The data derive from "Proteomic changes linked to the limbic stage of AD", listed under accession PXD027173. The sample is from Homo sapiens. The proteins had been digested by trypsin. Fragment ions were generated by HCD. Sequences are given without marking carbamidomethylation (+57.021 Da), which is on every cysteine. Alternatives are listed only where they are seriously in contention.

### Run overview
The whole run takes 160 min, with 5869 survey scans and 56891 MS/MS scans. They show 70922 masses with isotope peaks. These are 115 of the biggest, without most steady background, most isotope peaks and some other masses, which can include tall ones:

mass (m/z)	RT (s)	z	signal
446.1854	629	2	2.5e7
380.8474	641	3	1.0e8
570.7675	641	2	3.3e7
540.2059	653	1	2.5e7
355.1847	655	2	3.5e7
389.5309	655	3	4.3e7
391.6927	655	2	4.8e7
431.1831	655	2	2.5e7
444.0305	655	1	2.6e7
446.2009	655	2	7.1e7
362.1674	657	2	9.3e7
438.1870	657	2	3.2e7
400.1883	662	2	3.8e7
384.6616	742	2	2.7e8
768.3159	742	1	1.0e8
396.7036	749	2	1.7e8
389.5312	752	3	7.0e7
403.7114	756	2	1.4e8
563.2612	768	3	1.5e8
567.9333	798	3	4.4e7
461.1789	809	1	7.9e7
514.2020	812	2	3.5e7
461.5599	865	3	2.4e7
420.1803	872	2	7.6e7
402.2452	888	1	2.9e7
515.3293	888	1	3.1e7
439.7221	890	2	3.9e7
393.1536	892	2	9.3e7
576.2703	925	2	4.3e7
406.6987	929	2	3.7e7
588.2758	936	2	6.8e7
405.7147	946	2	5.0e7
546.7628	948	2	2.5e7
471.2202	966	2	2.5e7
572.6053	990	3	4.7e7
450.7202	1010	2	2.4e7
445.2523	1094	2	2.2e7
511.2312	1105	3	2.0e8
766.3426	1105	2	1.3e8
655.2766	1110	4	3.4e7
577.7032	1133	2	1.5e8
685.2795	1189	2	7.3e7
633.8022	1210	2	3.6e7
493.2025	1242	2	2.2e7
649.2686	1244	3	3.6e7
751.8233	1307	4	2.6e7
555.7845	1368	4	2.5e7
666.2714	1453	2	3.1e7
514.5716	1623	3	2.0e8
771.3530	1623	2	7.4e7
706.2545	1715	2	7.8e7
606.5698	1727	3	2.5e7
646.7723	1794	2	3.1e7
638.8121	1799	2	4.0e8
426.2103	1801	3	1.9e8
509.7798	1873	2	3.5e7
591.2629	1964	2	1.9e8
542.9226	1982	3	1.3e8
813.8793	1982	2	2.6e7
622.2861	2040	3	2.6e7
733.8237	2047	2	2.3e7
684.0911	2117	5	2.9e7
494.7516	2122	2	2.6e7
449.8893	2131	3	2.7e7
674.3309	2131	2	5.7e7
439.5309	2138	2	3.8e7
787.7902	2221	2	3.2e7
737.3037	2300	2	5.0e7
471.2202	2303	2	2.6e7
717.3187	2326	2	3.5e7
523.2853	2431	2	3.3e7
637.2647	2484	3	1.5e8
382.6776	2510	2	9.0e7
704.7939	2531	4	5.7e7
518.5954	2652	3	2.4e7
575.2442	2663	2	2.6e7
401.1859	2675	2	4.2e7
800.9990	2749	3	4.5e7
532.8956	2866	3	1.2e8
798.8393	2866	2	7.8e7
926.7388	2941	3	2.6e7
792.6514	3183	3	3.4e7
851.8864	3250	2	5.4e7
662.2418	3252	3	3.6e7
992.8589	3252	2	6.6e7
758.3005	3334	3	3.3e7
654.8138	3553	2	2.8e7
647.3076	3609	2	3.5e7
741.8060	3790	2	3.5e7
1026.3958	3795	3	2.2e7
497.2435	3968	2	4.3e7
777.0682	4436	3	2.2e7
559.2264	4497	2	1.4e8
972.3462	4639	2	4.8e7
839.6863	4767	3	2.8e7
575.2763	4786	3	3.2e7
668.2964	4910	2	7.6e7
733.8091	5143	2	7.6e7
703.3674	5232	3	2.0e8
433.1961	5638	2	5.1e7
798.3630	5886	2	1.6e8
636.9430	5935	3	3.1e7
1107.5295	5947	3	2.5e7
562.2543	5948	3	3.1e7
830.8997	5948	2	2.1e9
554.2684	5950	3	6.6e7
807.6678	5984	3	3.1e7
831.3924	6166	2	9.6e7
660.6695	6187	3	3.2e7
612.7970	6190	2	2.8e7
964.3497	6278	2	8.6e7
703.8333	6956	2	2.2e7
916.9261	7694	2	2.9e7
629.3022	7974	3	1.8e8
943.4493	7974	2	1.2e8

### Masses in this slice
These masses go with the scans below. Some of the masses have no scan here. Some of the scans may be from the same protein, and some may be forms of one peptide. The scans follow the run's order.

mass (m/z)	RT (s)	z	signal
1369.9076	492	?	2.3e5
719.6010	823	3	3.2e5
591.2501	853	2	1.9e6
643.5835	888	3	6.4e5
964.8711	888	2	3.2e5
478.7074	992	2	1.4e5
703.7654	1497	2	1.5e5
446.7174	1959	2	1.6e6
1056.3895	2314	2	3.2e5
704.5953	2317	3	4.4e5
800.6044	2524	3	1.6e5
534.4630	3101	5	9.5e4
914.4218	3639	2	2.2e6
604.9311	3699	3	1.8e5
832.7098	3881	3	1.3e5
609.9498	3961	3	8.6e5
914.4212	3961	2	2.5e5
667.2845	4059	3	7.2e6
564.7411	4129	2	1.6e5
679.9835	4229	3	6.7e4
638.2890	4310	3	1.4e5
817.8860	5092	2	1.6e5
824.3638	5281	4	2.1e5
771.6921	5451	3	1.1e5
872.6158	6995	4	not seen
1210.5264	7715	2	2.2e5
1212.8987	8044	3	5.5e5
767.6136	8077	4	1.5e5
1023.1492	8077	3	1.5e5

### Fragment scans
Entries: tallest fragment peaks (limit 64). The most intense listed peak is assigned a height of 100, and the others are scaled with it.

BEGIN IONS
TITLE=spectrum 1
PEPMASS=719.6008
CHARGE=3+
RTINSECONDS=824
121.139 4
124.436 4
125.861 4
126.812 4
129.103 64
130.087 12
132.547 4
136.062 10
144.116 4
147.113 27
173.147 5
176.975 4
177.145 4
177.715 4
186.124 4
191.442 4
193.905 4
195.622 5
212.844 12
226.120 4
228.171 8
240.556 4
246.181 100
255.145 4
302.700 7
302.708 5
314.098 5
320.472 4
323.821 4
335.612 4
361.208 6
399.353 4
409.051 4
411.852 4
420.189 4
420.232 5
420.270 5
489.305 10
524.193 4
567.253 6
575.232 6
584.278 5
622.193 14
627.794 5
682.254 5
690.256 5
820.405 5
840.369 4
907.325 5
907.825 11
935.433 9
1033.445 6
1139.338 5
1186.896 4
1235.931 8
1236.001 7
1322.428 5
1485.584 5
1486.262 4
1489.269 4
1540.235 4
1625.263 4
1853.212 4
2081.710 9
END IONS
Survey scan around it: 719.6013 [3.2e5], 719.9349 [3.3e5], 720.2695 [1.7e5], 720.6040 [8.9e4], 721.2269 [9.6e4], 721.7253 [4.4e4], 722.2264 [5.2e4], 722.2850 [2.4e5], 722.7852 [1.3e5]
Fragment matches:
* 147.113 = y1
* 246.181 = y2
* 361.208 = y3
* 489.305 = y4
* 820.405 = y7
* 935.433 = y8
* 682.254 = b6
* 129.103 = y1-H2O
* 130.087 = y1-NH3
* 228.171 = y2-H2O
* 567.253 = y10-H3PO4++
* 255.145 = b3-H3PO4
* 584.278 = b6-H3PO4
* 907.325 = b16-H3PO4++
Sequences that fit:
1) S[Phospho]GKNSQEDS[Phospho]EDSEDKDVK 65%
2) SGKNS[Phospho]QEDS[Phospho]EDSEDKDVK 35%

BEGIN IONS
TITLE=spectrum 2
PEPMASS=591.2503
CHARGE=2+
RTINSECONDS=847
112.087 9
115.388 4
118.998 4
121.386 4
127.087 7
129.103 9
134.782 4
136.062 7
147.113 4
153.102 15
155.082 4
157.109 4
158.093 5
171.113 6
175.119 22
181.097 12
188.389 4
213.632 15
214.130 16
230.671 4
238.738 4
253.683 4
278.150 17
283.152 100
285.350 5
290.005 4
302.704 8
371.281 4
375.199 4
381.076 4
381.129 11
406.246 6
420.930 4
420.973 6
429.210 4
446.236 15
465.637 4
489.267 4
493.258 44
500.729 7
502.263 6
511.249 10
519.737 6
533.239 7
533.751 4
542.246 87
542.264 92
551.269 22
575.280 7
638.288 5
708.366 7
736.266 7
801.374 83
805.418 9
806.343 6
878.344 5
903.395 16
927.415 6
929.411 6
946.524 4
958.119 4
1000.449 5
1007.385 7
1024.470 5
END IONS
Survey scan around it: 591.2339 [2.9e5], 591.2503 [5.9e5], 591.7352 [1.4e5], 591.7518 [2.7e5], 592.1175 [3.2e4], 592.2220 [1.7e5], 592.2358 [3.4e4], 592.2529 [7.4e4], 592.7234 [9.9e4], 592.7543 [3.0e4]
Fragment matches:
* 175.119 = y1
* 375.199 = y3
* 446.236 = y4
* 575.280 = y5
* 801.374 = y7
* 214.130 = b2
* 381.129 = b3
* 736.266 = b6
* 878.344 = b8
* 1007.385 = b9
* 157.109 = y1-H2O
* 158.093 = y1-NH3
* 429.210 = y4-NH3
* 927.415 = y9-H3PO4
* 283.152 = b3-H3PO4
* 638.288 = b6-H3PO4
* 542.264 = parent-H3PO4++
* 112.087 = imm(R-NH3)
Sequences that fit:
1) RGS[Phospho]PEEAAER 99%

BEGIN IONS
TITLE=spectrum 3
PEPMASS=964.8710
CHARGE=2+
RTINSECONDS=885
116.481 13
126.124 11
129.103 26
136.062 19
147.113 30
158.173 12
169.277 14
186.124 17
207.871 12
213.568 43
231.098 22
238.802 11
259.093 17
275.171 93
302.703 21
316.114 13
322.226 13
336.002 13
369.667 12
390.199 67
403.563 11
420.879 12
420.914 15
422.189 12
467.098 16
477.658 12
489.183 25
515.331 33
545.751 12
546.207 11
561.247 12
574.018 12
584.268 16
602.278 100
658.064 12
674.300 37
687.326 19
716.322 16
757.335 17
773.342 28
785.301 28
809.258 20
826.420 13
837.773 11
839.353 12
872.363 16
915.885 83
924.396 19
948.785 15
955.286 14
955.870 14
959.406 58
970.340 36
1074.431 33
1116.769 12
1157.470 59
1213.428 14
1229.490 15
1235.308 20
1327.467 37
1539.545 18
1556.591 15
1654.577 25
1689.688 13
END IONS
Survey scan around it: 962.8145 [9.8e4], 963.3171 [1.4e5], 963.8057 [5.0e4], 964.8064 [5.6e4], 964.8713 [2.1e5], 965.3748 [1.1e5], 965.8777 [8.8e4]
Fragment matches:
* 147.113 = y1
* 275.171 = y3
* 390.199 = y4
* 602.278 = y6
* 716.322 = y7
* 773.342 = y8
* 959.406 = y10
* 1074.431 = y11
* 785.301 = y15++
* 231.098 = b2
* 489.183 = b4
* 546.207 = b5
* 674.300 = b6
* 970.340 = b8
* 1213.428 = b11
* 1327.467 = b12
* 1539.545 = b14
* 1654.577 = b15
* 129.103 = y1-H2O
* 584.268 = y6-H2O
* 1157.470 = y12-H3PO4
* 757.335 = b7-H3PO4
* 872.363 = b8-H3PO4
* 1229.490 = b12-H3PO4
* 1556.591 = b15-H3PO4
* 915.885 = parent-H3PO4++
* 955.870 = parent-H2O++
* 186.124 = int GK
* 259.093 = int EE
* 316.114 = int EEG
Sequences that fit:
1) TEEEGKT[Phospho]DGEGNPDDGAK 99%

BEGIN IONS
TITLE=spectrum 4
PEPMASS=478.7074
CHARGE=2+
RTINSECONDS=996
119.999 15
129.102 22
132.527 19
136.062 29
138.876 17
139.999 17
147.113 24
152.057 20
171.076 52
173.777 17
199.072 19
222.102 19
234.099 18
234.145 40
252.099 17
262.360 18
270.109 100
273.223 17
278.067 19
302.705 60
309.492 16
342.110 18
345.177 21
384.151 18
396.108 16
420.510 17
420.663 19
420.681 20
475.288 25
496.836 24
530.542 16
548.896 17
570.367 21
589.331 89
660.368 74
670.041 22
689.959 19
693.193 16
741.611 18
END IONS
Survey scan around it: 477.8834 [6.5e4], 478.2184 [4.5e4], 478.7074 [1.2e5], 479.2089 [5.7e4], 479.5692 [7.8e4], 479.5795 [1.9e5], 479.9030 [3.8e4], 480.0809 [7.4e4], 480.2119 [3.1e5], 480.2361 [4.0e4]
Fragment matches:
* 147.113 = y1
* 234.145 = y2
* 475.288 = y4
* 589.331 = y5
* 660.368 = y6
* 129.102 = y1-H2O
* 345.177 = y3-NH3
* 199.072 = b2-H3PO4
* 270.109 = b3-H3PO4
* 384.151 = b4-H3PO4
Sequences that fit:
1) S[Phospho]EANLQSK 99%

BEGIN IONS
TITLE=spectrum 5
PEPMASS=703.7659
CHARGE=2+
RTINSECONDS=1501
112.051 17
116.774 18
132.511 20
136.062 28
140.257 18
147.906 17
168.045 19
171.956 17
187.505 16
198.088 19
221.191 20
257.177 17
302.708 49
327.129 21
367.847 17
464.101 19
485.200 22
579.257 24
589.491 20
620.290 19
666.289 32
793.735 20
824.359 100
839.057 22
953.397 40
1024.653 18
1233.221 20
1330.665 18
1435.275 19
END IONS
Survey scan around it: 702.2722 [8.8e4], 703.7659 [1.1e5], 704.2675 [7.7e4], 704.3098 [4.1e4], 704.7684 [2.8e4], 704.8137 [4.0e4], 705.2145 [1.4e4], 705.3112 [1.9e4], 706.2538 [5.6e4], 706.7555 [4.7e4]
Fragment matches:
* 579.257 = y5
* 666.289 = y6
* 824.359 = y8
* 953.397 = y9
* 485.200 = b5-H3PO4
Sequences that fit:
1) T[Phospho]GSQEGTSMEGSR 55%
2) TGS[Phospho]QEGTSMEGSR 35%

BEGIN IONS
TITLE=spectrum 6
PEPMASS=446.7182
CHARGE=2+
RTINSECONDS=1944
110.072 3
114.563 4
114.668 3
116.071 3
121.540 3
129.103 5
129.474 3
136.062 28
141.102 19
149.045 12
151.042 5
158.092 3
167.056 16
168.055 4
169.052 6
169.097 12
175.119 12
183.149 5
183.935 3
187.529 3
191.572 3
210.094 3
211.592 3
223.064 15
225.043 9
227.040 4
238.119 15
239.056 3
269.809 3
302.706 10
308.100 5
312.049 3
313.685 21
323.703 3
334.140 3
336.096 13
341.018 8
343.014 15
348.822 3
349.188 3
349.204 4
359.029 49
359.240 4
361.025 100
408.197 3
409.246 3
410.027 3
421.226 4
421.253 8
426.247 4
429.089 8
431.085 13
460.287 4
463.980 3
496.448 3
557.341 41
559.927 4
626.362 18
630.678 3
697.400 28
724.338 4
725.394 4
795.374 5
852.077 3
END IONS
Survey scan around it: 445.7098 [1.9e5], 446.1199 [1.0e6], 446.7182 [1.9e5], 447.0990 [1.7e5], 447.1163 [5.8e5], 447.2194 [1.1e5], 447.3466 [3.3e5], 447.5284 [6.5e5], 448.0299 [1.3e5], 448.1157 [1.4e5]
Fragment matches:
* 175.119 = y1
* 359.240 = y3
* 460.287 = y4
* 557.341 = y5
* 724.338 = y6
* 795.374 = y7
* 169.097 = b2
* 336.096 = b3
* 158.092 = y1-NH3
* 626.362 = y6-H3PO4
* 313.685 = y6-H3PO4++
* 697.400 = y7-H3PO4
* 349.204 = y7-H3PO4++
* 238.119 = b3-H3PO4
* 141.102 = a2
* 308.100 = a3
Sequences that fit:
1) PAS[Phospho]PTAIR 99%

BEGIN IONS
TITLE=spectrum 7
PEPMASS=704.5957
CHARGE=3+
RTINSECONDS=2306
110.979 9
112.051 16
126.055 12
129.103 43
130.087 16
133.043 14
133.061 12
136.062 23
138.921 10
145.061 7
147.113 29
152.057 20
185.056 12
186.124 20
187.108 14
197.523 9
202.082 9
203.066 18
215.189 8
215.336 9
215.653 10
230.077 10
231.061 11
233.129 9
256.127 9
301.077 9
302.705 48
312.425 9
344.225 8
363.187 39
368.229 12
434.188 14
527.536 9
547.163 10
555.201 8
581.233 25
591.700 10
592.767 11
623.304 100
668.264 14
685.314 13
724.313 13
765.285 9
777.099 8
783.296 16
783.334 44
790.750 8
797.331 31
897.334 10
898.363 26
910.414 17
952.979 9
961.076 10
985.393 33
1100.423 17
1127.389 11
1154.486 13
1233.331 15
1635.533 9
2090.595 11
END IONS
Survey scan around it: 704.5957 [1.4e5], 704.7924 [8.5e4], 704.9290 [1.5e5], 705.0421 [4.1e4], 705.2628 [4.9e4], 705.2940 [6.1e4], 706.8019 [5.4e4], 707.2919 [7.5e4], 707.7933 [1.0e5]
Fragment matches:
* 147.113 = y1
* 363.187 = y3
* 623.304 = y5
* 783.334 = y6
* 898.363 = y7
* 985.393 = y8
* 1100.423 = y9
* 186.124 = b2
* 581.233 = b5
* 668.264 = b6
* 783.296 = b7
* 897.334 = b8
* 1127.389 = b10
* 129.103 = y1-H2O
* 130.087 = y1-NH3
* 368.229 = b4-H3PO4
* 685.314 = b7-H3PO4
* 765.285 = b7-H2O
* 185.056 = int DS-H2O
* 202.082 = int DN-CO
* 203.066 = int DS
* 230.077 = int DN
* 231.061 = int DD
* 133.043 = imm(C(cam))
Sequences that fit:
1) KGS[Phospho]LDSDNDDSDCPYSEK 98%

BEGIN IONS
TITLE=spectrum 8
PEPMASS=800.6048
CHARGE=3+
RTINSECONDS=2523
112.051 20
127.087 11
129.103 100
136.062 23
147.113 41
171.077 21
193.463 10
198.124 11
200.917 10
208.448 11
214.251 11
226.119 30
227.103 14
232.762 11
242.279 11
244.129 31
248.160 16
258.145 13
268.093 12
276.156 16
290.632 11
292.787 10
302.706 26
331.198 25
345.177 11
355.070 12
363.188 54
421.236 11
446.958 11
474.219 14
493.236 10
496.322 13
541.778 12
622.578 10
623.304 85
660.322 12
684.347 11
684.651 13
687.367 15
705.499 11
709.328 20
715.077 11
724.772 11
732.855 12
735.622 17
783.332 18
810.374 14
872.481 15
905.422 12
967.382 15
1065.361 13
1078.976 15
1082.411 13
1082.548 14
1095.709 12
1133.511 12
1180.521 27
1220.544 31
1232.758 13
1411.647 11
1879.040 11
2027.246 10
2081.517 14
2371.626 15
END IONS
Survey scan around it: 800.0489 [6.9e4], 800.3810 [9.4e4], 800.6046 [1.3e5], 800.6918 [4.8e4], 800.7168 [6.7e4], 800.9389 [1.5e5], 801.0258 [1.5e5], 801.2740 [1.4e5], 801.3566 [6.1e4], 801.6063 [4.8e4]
Relative to scan 7, this peptide measures about 288.03 Da heavier. The peaks in common include that scan's y1, y3, y5 and y6.
Fragment matches:
* 147.113 = y1
* 276.156 = y2
* 363.188 = y3
* 623.304 = y5
* 783.332 = y6
* 1065.361 = y8
* 129.103 = b2++
* 709.328 = b6
* 258.145 = y2-H2O
* 345.177 = y3-H2O
* 967.382 = y8-H3PO4
* 1082.411 = y9-H3PO4
* 496.322 = b5-H3PO4
Sequences that fit:
1) KKGS[Phospho]LDS[Phospho]DNDDS[Phospho]DCPYSEK 90%

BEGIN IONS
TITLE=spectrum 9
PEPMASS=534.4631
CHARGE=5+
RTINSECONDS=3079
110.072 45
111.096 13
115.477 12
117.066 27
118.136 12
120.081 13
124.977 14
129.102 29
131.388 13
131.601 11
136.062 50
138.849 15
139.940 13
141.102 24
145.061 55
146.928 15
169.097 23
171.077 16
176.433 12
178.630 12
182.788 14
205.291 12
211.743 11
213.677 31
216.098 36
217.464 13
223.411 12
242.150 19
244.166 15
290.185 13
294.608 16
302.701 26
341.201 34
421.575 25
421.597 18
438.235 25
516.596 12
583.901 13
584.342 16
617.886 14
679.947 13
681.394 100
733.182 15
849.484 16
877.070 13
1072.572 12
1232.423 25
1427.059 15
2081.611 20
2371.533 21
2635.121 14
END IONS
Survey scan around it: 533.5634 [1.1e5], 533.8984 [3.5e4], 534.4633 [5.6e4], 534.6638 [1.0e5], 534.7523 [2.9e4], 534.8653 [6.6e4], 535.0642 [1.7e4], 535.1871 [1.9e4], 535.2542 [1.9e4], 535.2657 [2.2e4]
Fragment matches:
* 244.166 = y2
* 584.342 = y5
* 681.394 = y6
* 341.201 = y6++
* 849.484 = y8
* 145.061 = b2
* 216.098 = b3
* 129.102 = y1-H2O
* 117.066 = a2
* 242.150 = int GAI
* 438.235 = int PPDK
* 110.072 = imm(H)
Sequences that fit:
1) SGAILHSS[Phospho]PESASHQLHPAPPDKPK 55%
2) SGAILHSSPES[Phospho]ASHQLHPAPPDKPK 15%
3) SGAILHSSPESAS[Phospho]HQLHPAPPDKPK 10%
4) SGAILHS[Phospho]SPESASHQLHPAPPDKPK 10%

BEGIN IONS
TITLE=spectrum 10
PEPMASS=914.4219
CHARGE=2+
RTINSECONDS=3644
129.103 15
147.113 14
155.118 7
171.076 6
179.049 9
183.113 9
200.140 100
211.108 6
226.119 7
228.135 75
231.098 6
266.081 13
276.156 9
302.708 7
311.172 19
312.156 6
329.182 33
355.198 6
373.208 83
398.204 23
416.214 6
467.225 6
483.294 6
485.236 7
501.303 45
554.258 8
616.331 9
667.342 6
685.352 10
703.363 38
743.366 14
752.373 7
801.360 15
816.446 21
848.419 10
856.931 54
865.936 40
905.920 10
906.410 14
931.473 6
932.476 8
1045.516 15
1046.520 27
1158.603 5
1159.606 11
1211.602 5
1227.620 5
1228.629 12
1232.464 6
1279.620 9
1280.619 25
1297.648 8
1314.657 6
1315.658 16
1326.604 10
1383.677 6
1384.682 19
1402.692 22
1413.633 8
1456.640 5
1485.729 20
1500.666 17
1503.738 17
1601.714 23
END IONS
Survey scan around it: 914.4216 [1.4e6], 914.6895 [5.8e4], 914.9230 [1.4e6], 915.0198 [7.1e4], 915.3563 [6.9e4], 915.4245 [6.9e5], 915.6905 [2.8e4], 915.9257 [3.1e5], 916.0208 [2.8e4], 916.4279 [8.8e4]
Fragment matches:
* 147.113 = y1
* 276.156 = y2
* 373.208 = y3
* 501.303 = y4
* 616.331 = y5
* 703.363 = y6
* 816.446 = y7
* 931.473 = y8
* 1045.516 = y9
* 1158.603 = y10
* 228.135 = b2
* 329.182 = b3
* 416.214 = b4
* 129.103 = y1-H2O
* 355.198 = y3-H2O
* 483.294 = y4-H2O
* 1227.620 = y11-H3PO4
* 1314.657 = y12-H3PO4
* 211.108 = b2-NH3
* 311.172 = b3-H2O
* 312.156 = b3-NH3
* 398.204 = b4-H2O
* 485.236 = b5-H2O
* 685.352 = b7-H3PO4
* 200.140 = a2
Sequences that fit:
1) NLTSSS[Phospho]LNDISDKPEK 80%
2) NLTSS[Phospho]SLNDISDKPEK 20%

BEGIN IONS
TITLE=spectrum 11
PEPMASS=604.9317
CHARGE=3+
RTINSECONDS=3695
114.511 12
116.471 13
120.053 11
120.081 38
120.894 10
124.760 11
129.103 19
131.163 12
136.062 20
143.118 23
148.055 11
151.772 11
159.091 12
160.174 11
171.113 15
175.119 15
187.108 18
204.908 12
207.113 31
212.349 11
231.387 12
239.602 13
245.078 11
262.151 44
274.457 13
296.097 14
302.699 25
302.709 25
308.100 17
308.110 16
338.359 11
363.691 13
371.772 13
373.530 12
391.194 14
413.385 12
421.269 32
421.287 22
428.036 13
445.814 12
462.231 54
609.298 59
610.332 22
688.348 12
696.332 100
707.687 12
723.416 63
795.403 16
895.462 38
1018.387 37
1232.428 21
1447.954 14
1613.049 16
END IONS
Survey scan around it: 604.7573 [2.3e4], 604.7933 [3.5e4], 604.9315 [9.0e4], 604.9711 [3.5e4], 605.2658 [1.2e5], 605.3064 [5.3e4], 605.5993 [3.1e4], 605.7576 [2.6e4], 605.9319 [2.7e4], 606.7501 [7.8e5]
Fragment matches:
* 175.119 = y1
* 262.151 = y2
* 391.194 = y3
* 462.231 = y4
* 609.298 = y5
* 696.332 = y6
* 795.403 = y7
* 171.113 = b2
* 1018.387 = b9
* 143.118 = a2
* 120.081 = imm(F)
Sequences that fit:
1) AVTHTS[Phospho]PEDVSFAESR 80%
2) AVTHT[Phospho]SPEDVSFAESR 10%

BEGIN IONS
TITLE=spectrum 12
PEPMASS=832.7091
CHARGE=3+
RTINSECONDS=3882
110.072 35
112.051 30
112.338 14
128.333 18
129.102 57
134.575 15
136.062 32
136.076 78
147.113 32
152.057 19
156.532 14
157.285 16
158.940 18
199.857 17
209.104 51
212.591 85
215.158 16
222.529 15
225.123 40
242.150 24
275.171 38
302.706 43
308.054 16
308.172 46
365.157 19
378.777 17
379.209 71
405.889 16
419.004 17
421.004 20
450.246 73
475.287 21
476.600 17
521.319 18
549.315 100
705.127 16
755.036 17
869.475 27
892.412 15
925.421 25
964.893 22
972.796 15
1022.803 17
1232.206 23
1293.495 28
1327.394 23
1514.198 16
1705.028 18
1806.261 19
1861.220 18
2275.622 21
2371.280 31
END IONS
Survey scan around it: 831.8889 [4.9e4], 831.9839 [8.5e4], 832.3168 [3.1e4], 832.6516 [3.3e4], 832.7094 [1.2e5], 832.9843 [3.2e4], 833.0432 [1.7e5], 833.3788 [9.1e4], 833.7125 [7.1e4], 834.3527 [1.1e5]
Fragment matches:
* 147.113 = y1
* 275.171 = y2
* 475.287 = y4
* 242.150 = b2
* 379.209 = b3
* 450.246 = b4
* 549.315 = b5
* 129.102 = y1-H2O
* 869.475 = y8-H3PO4
* 925.421 = y17-H3PO4++
* 225.123 = b2-NH3
* 521.319 = a5
* 308.172 = int HAV
* 110.072 = imm(H)
Sequences that fit:
1) LQHAVPADDGTTRS[Phospho]PS[Phospho]IDSIQK 60%
2) LQHAVPADDGTT[Phospho]RS[Phospho]PSIDSIQK 5%
3) LQHAVPADDGTT[Phospho]RSPS[Phospho]IDSIQK 5%
4) LQHAVPADDGT[Phospho]TRS[Phospho]PSIDSIQK 5%
5) another sequence or form 25%

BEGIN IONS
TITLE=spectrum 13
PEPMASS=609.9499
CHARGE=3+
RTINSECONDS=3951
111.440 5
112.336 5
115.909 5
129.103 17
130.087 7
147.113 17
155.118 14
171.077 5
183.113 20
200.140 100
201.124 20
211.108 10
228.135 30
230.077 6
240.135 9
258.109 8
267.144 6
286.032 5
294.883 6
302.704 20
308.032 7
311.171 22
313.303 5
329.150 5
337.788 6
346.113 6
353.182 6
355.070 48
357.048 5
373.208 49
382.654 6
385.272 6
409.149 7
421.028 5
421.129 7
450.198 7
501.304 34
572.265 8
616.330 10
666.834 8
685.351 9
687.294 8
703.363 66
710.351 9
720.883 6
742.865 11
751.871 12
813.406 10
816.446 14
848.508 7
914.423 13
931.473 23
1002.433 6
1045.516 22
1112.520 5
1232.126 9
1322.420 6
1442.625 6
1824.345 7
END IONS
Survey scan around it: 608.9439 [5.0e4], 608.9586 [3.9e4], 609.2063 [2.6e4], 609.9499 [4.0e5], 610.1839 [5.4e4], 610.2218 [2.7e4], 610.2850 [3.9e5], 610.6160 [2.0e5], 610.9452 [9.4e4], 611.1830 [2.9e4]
Fragment matches:
* 147.113 = y1
* 373.208 = y3
* 501.304 = y4
* 616.330 = y5
* 703.363 = y6
* 816.446 = y7
* 931.473 = y8
* 1045.516 = y9
* 666.834 = y12++
* 710.351 = y13++
* 228.135 = b2
* 409.149 = b3
* 129.103 = y1-H2O
* 130.087 = y1-NH3
* 751.871 = y14-H3PO4++
* 211.108 = b2-NH3
* 311.171 = b3-H3PO4
* 572.265 = b6-H3PO4
* 685.351 = b7-H3PO4
* 914.423 = b9-H3PO4
* 200.140 = a2
* 183.113 = int SL-H2O
* 201.124 = int SL
* 230.077 = int ND
Sequences that fit:
1) NLT[Phospho]SSSLNDISDKPEK 98%

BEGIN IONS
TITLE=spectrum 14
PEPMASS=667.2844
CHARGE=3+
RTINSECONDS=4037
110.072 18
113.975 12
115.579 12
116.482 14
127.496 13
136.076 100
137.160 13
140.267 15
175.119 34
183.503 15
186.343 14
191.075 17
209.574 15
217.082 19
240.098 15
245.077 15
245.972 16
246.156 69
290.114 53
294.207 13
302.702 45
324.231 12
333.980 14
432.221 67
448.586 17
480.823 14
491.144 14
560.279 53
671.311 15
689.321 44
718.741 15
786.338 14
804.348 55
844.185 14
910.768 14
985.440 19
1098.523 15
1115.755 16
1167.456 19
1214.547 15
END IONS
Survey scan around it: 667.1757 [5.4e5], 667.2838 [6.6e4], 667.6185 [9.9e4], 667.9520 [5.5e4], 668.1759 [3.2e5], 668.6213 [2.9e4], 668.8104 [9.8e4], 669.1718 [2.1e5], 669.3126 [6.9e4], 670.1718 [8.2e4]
Fragment matches:
* 175.119 = y1
* 246.156 = y2
* 432.221 = y4
* 560.279 = y5
* 689.321 = y6
* 804.348 = y7
* 671.311 = y6-H2O
* 786.338 = y7-H2O
* 290.114 = b3-H2O
* 985.440 = b10-H3PO4
* 1098.523 = b11-H3PO4
* 217.082 = int DE-CO
* 245.077 = int DE
* 110.072 = imm(H)
* 136.076 = imm(Y)
Sequences that fit:
1) GSYLTHEAS[Phospho]GLDEQGEAR 45%
2) GS[Phospho]YLTHEASGLDEQGEAR 30%
3) GSYLT[Phospho]HEASGLDEQGEAR 15%

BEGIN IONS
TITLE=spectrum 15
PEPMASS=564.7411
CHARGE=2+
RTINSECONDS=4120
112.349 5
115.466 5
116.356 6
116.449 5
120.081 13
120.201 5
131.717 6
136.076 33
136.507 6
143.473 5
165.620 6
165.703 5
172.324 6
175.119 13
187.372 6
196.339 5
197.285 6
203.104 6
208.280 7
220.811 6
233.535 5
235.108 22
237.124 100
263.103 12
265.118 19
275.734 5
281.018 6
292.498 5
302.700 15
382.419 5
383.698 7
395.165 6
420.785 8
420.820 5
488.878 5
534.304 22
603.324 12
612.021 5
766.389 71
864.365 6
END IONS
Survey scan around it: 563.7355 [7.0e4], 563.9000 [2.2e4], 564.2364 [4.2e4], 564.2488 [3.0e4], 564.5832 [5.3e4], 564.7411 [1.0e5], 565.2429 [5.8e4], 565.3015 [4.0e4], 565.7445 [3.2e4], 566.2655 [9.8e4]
Fragment matches:
* 175.119 = y1
* 534.304 = y4
* 864.365 = y6
* 265.118 = b2
* 603.324 = y5-H3PO4
* 766.389 = y6-H3PO4
* 383.698 = y6-H3PO4++
* 237.124 = a2
* 136.076 = imm(Y)
Sequences that fit:
1) TYYS[Phospho]PVYR 90%

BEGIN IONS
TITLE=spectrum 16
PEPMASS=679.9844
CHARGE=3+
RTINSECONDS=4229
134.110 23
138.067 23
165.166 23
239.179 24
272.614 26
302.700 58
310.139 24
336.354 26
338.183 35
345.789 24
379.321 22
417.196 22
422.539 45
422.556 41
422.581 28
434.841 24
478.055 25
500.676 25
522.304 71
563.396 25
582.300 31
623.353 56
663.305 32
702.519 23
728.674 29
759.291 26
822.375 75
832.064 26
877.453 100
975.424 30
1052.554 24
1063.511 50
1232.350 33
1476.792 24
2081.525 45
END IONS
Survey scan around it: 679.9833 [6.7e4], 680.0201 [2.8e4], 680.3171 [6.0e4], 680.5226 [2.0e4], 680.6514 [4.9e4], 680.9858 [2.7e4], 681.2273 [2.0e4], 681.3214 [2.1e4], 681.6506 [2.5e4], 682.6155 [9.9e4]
Fragment matches:
* 338.183 = y2
* 522.304 = y4
* 623.353 = y5
* 975.424 = y8
* 822.375 = b8
* 1063.511 = b10
* 877.453 = y8-H3PO4
Sequences that fit:
1) SPNHGTVELQGS[Phospho]QTALYR 90%

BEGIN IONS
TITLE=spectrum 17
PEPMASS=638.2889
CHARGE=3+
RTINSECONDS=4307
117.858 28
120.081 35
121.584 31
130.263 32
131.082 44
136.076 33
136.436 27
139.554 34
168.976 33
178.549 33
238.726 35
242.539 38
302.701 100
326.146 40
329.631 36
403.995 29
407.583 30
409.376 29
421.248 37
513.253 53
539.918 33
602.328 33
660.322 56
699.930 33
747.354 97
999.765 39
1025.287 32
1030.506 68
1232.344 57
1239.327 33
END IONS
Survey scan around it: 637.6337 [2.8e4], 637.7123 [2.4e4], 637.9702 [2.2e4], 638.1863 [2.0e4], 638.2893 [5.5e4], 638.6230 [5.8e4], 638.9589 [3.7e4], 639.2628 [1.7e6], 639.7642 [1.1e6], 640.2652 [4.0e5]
Fragment matches:
* 513.253 = y4
* 660.322 = y5
* 747.354 = y6
* 1030.506 = y9
* 120.081 = imm(F)
Sequences that fit:
1) S[Phospho]ASQGALTSPSVSFSNHR 25%
2) SASQGALTS[Phospho]PSVSFSNHR 15%
3) SAS[Phospho]QGALTSPSVSFSNHR 15%
4) another sequence or form 45%

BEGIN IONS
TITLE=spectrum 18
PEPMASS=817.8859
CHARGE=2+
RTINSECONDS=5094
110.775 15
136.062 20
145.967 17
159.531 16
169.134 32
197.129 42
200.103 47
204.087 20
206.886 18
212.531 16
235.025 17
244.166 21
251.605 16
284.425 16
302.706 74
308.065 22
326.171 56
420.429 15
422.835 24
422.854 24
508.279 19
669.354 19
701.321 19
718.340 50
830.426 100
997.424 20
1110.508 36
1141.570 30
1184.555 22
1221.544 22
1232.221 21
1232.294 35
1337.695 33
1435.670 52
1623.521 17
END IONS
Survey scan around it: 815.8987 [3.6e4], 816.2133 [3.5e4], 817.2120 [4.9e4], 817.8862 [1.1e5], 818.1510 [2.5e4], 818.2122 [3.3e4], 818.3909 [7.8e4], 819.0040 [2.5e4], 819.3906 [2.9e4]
Fragment matches:
* 830.426 = y8
* 997.424 = y9
* 1110.508 = y10
* 1435.670 = y13
* 718.340 = y13++
* 200.103 = b2
* 1141.570 = y11-H3PO4
* 1221.544 = y11-H2O
* 1337.695 = y13-H3PO4
* 669.354 = y13-H3PO4++
* 169.134 = int PV-CO
* 197.129 = int PV
* 326.171 = int PVE
Sequences that fit:
1) AQPVEIS[Phospho]PPDSSLSK 90%

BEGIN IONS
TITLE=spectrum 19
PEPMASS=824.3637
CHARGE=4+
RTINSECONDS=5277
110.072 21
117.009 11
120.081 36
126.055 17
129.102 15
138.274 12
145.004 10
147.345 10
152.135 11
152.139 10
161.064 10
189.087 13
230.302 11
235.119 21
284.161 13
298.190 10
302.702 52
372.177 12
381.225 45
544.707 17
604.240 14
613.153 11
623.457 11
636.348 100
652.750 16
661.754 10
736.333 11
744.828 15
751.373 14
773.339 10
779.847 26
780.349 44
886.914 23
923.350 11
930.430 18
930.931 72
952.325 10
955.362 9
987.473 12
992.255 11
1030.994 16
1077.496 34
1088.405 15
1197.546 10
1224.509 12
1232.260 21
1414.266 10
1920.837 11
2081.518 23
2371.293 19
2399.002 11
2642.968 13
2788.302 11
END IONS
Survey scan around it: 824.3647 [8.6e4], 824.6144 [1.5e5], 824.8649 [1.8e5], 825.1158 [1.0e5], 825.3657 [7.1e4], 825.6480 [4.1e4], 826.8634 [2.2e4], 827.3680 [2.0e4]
Fragment matches:
* 381.225 = y3
* 636.348 = y6
* 751.373 = y7
* 1077.496 = y10
* 779.847 = y15++
* 886.914 = y17++
* 930.430 = y18++
* 1088.405 = b9
* 544.707 = b9++
* 661.754 = b11++
* 129.102 = y1-H2O
* 652.750 = b11-H2O++
* 110.072 = imm(H)
* 120.081 = imm(F)
* 780.349 = y15++ isotope
Sequences that fit:
1) T[Phospho]PSELHNDNFSLSTIAEGSHPNDDPSAPHK 70%
2) TPS[Phospho]ELHNDNFSLSTIAEGSHPNDDPSAPHK 20%

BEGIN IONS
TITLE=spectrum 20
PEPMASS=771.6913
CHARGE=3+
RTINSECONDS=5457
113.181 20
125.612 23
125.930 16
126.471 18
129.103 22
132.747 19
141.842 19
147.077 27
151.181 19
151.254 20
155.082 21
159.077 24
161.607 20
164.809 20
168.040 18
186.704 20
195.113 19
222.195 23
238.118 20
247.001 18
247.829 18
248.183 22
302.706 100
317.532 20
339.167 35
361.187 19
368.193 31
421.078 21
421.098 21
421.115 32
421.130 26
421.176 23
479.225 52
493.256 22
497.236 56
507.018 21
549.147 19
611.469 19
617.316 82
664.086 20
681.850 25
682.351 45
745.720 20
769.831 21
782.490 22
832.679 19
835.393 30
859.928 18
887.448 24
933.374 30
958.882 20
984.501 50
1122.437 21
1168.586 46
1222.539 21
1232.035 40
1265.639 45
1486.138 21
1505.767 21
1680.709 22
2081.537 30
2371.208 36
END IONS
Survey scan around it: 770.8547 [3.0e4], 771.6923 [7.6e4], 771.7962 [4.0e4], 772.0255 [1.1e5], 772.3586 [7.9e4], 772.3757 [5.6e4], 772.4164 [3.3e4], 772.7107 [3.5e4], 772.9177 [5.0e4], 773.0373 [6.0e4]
Fragment matches:
* 617.316 = y6
* 887.448 = y10
* 984.501 = y11
* 1168.586 = y13
* 1265.639 = y14
* 681.850 = y15++
* 859.928 = y19++
* 159.077 = b2
* 238.118 = b3-H2O
* 339.167 = b4-H2O
* 497.236 = b6-H3PO4
* 933.374 = b10-H2O
* 368.193 = int PGGGV
Sequences that fit:
1) ASPTGT[Phospho]PGTTPPPSPGGGVGGAAWR 55%
2) AS[Phospho]PTGTPGTTPPPSPGGGVGGAAWR 15%
3) ASPT[Phospho]GTPGTTPPPSPGGGVGGAAWR 15%
4) another sequence or form 15%

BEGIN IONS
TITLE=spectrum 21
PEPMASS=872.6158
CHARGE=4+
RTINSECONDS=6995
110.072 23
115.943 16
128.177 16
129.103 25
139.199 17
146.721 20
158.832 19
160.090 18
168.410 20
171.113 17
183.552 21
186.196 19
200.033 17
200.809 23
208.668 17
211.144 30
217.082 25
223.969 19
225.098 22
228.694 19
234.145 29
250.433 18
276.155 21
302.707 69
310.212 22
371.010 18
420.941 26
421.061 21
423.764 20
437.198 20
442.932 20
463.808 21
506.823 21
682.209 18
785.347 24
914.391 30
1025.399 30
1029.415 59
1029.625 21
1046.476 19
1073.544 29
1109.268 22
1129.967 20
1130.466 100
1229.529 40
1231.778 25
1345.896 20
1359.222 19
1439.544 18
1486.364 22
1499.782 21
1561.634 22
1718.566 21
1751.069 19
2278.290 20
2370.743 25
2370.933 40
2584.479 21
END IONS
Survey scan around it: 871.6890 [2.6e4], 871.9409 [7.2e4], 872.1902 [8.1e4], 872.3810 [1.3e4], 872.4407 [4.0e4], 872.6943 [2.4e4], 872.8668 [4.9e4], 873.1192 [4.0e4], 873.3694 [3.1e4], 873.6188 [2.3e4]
Fragment matches:
* 234.145 = y2
* 785.347 = y6
* 914.391 = y7
* 1029.415 = y8
* 1130.466 = y9
* 1229.529 = y10
* 225.098 = b2
* 1129.967 = b20++
* 129.103 = y1-H2O
* 310.212 = int PLV
* 110.072 = imm(H)
Sequences that fit:
1) HSAES[Phospho]STSEDNSPEHPYLPLVTDEDSWYSK 15%
2) HSAESSTSEDNS[Phospho]PEHPYLPLVTDEDSWYSK 15%
3) HSAESS[Phospho]TSEDNSPEHPYLPLVTDEDSWYSK 10%
4) HSAESSTS[Phospho]EDNSPEHPYLPLVTDEDSWYSK 5%
5) another sequence or form 55%

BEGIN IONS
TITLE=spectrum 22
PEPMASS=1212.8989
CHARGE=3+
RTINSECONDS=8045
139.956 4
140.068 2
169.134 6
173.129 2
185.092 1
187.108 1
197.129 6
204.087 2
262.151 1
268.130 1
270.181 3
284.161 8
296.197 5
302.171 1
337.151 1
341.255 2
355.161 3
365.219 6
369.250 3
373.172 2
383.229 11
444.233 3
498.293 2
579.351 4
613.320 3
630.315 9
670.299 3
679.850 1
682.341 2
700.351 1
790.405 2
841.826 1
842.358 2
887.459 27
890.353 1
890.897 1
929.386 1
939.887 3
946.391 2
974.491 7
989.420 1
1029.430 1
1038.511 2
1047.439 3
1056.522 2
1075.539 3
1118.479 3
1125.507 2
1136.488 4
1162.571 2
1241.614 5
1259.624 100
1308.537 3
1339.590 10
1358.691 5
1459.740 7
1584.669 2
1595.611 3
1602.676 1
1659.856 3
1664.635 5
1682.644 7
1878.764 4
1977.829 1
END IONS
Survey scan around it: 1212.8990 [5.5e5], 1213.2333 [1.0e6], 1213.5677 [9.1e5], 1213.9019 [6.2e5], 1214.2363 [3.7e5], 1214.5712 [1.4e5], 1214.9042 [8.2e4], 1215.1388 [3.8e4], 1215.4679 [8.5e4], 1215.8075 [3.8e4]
Fragment matches:
* 262.151 = y2
* 790.405 = y8
* 887.459 = y9
* 444.233 = y9++
* 974.491 = y10
* 1075.539 = y11
* 1162.571 = y12
* 1259.624 = y13
* 630.315 = y13++
* 1358.691 = y14
* 679.850 = y14++
* 1459.740 = y15
* 1659.856 = y17
* 270.181 = b3
* 369.250 = b4
* 498.293 = b5
* 613.320 = b6
* 700.351 = b7
* 1136.488 = b11
* 1308.537 = b13
* 1595.611 = b16
* 1682.644 = b17
* 1878.764 = b19
* 1977.829 = b20
* 1241.614 = y13-H2O
* 682.341 = b7-H2O
* 946.391 = b9-H2O
* 1047.439 = b10-H2O
* 1038.511 = b11-H3PO4
* 1118.479 = b11-H2O
* 1584.669 = b17-H3PO4
* 1664.635 = b17-H2O
* 341.255 = a4
* 169.134 = int PV-CO
* 185.092 = int SP
* 187.108 = int VS
* 197.129 = int PV
* 284.161 = int SPV
* 296.197 = int PVV
* 302.171 = int SLT
* 373.172 = int PSTS
* 383.229 = int SPVV
Sequences that fit:
1) VGLVEDSPS[Phospho]TAGDGDDSPVVSLTVPSTSPPSSSGLSR 60%
2) VGLVEDS[Phospho]PSTAGDGDDSPVVSLTVPSTSPPSSSGLSR 35%

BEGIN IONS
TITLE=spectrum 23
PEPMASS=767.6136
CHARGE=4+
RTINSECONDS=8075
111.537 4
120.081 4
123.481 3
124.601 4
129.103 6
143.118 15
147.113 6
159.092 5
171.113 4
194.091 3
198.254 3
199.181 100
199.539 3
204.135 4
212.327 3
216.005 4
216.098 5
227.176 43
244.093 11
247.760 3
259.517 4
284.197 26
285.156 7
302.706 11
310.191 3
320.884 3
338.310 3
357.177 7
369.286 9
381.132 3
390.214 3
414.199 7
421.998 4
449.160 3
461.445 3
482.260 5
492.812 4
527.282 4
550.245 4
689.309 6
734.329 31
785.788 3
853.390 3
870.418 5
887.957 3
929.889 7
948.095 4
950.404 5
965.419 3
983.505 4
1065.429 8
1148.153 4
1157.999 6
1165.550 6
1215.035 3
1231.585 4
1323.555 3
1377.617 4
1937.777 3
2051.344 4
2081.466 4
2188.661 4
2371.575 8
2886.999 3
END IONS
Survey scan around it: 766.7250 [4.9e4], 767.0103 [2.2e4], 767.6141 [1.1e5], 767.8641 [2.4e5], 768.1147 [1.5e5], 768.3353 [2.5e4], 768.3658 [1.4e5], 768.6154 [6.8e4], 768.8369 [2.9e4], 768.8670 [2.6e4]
Fragment matches:
* 147.113 = y1
* 204.135 = y2
* 390.214 = y3
* 550.245 = y4
* 734.329 = y6
* 950.404 = y8
* 1065.429 = y9
* 1377.617 = y12
* 689.309 = y12++
* 929.889 = y16++
* 1157.999 = y20++
* 227.176 = b2
* 284.197 = b3
* 983.505 = b9
* 129.103 = y1-H2O
* 1165.550 = y21-H3PO4++
* 199.181 = a2
* 143.118 = int LG-CO
* 171.113 = int LG
* 216.098 = int NE-CO
* 244.093 = int NE
* 285.156 = int GLN
* 357.177 = int LNE
* 414.199 = int GLNE
* 159.092 = imm(W)
Sequences that fit:
1) LLGLNELDDLLGKES[Phospho]PSKDSEPSCWGK 99%

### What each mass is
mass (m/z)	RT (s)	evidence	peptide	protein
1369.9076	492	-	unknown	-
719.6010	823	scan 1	S[Phospho]GKNSQEDS[Phospho]EDSEDKDVK (site uncertain)	NUCKS1
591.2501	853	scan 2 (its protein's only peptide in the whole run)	RGS[Phospho]PEEAAER	CACNA1B (rests on one peptide)
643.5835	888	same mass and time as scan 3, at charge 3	TEEEGKT[Phospho]DGEGNPDDGAK	SCN2B
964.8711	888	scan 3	TEEEGKT[Phospho]DGEGNPDDGAK	SCN2B
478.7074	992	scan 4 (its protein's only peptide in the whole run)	S[Phospho]EANLQSK	P2RY1 (rests on one peptide)
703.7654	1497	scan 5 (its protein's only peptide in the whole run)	T[Phospho]GSQEGTSMEGSR (site uncertain)	HID1 (rests on one peptide)
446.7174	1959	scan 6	PAS[Phospho]PTAIR	PKP4
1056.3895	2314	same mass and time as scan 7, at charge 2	KGS[Phospho]LDSDNDDSDCPYSEK	SLC4A4
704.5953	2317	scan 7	KGS[Phospho]LDSDNDDSDCPYSEK	SLC4A4
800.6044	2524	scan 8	KKGS[Phospho]LDS[Phospho]DNDDS[Phospho]DCPYSEK	SLC4A4
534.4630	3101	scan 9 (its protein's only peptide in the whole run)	SGAILHSS[Phospho]PESASHQLHPAPPDKPK (site uncertain)	LZTS1 (rests on one peptide)
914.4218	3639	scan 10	NLTSSS[Phospho]LNDISDKPEK (site uncertain)	SLC4A4
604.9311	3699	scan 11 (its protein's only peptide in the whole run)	AVTHTS[Phospho]PEDVSFAESR (site uncertain)	TBCD (rests on one peptide)
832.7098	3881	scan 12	LQHAVPADDGTTRS[Phospho]PS[Phospho]IDSIQK (uncertain)	PKP4, if the peptide is right
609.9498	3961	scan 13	NLT[Phospho]SSSLNDISDKPEK	SLC4A4
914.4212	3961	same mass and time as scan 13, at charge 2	NLT[Phospho]SSSLNDISDKPEK	SLC4A4
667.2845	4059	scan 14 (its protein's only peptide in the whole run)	GSYLTHEAS[Phospho]GLDEQGEAR (site uncertain)	CADM4 (rests on one peptide)
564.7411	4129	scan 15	TYYS[Phospho]PVYR	PKP4
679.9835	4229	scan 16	SPNHGTVELQGS[Phospho]QTALYR	PKP4
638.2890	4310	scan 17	S[Phospho]ASQGALTSPSVSFSNHR (only a guess)	ARHGAP21, if the peptide is right
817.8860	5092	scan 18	AQPVEIS[Phospho]PPDSSLSK	ARHGAP21
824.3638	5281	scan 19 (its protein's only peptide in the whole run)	T[Phospho]PSELHNDNFSLSTIAEGSHPNDDPSAPHK (site uncertain)	CSPG5 (or a close relative) (rests on one peptide)
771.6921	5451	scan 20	ASPTGT[Phospho]PGTTPPPSPGGGVGGAAWR (site uncertain)	BRSK1
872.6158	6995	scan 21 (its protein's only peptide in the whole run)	HSAES[Phospho]STSEDNSPEHPYLPLVTDEDSWYSK (only a guess)	RUNDC3A, if the peptide is right (rests on one peptide)
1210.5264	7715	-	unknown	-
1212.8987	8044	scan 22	VGLVEDSPS[Phospho]TAGDGDDSPVVSLTVPSTSPPSSSGLSR (site uncertain)	PACS1
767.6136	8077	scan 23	LLGLNELDDLLGKES[Phospho]PSKDSEPSCWGK	PKP4
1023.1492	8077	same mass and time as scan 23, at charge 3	LLGLNELDDLLGKES[Phospho]PSKDSEPSCWGK	PKP4

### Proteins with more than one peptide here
- Scans 6, 15, 16 and 23: 4 peptides of Plakophilin-4 (PKP4, Q99569). These scans cover residues 279-286, 419-444 and 762-788 of its 1192 residues. Scan 12 may belong here too.
- Scans 7, 8, 10 and 13: 3 peptides of Electrogenic sodium bicarbonate cotransporter 1 (SLC4A4, Q9Y6R1). These scans cover residues 252-267 and 1023-1041 of its 1079 residues.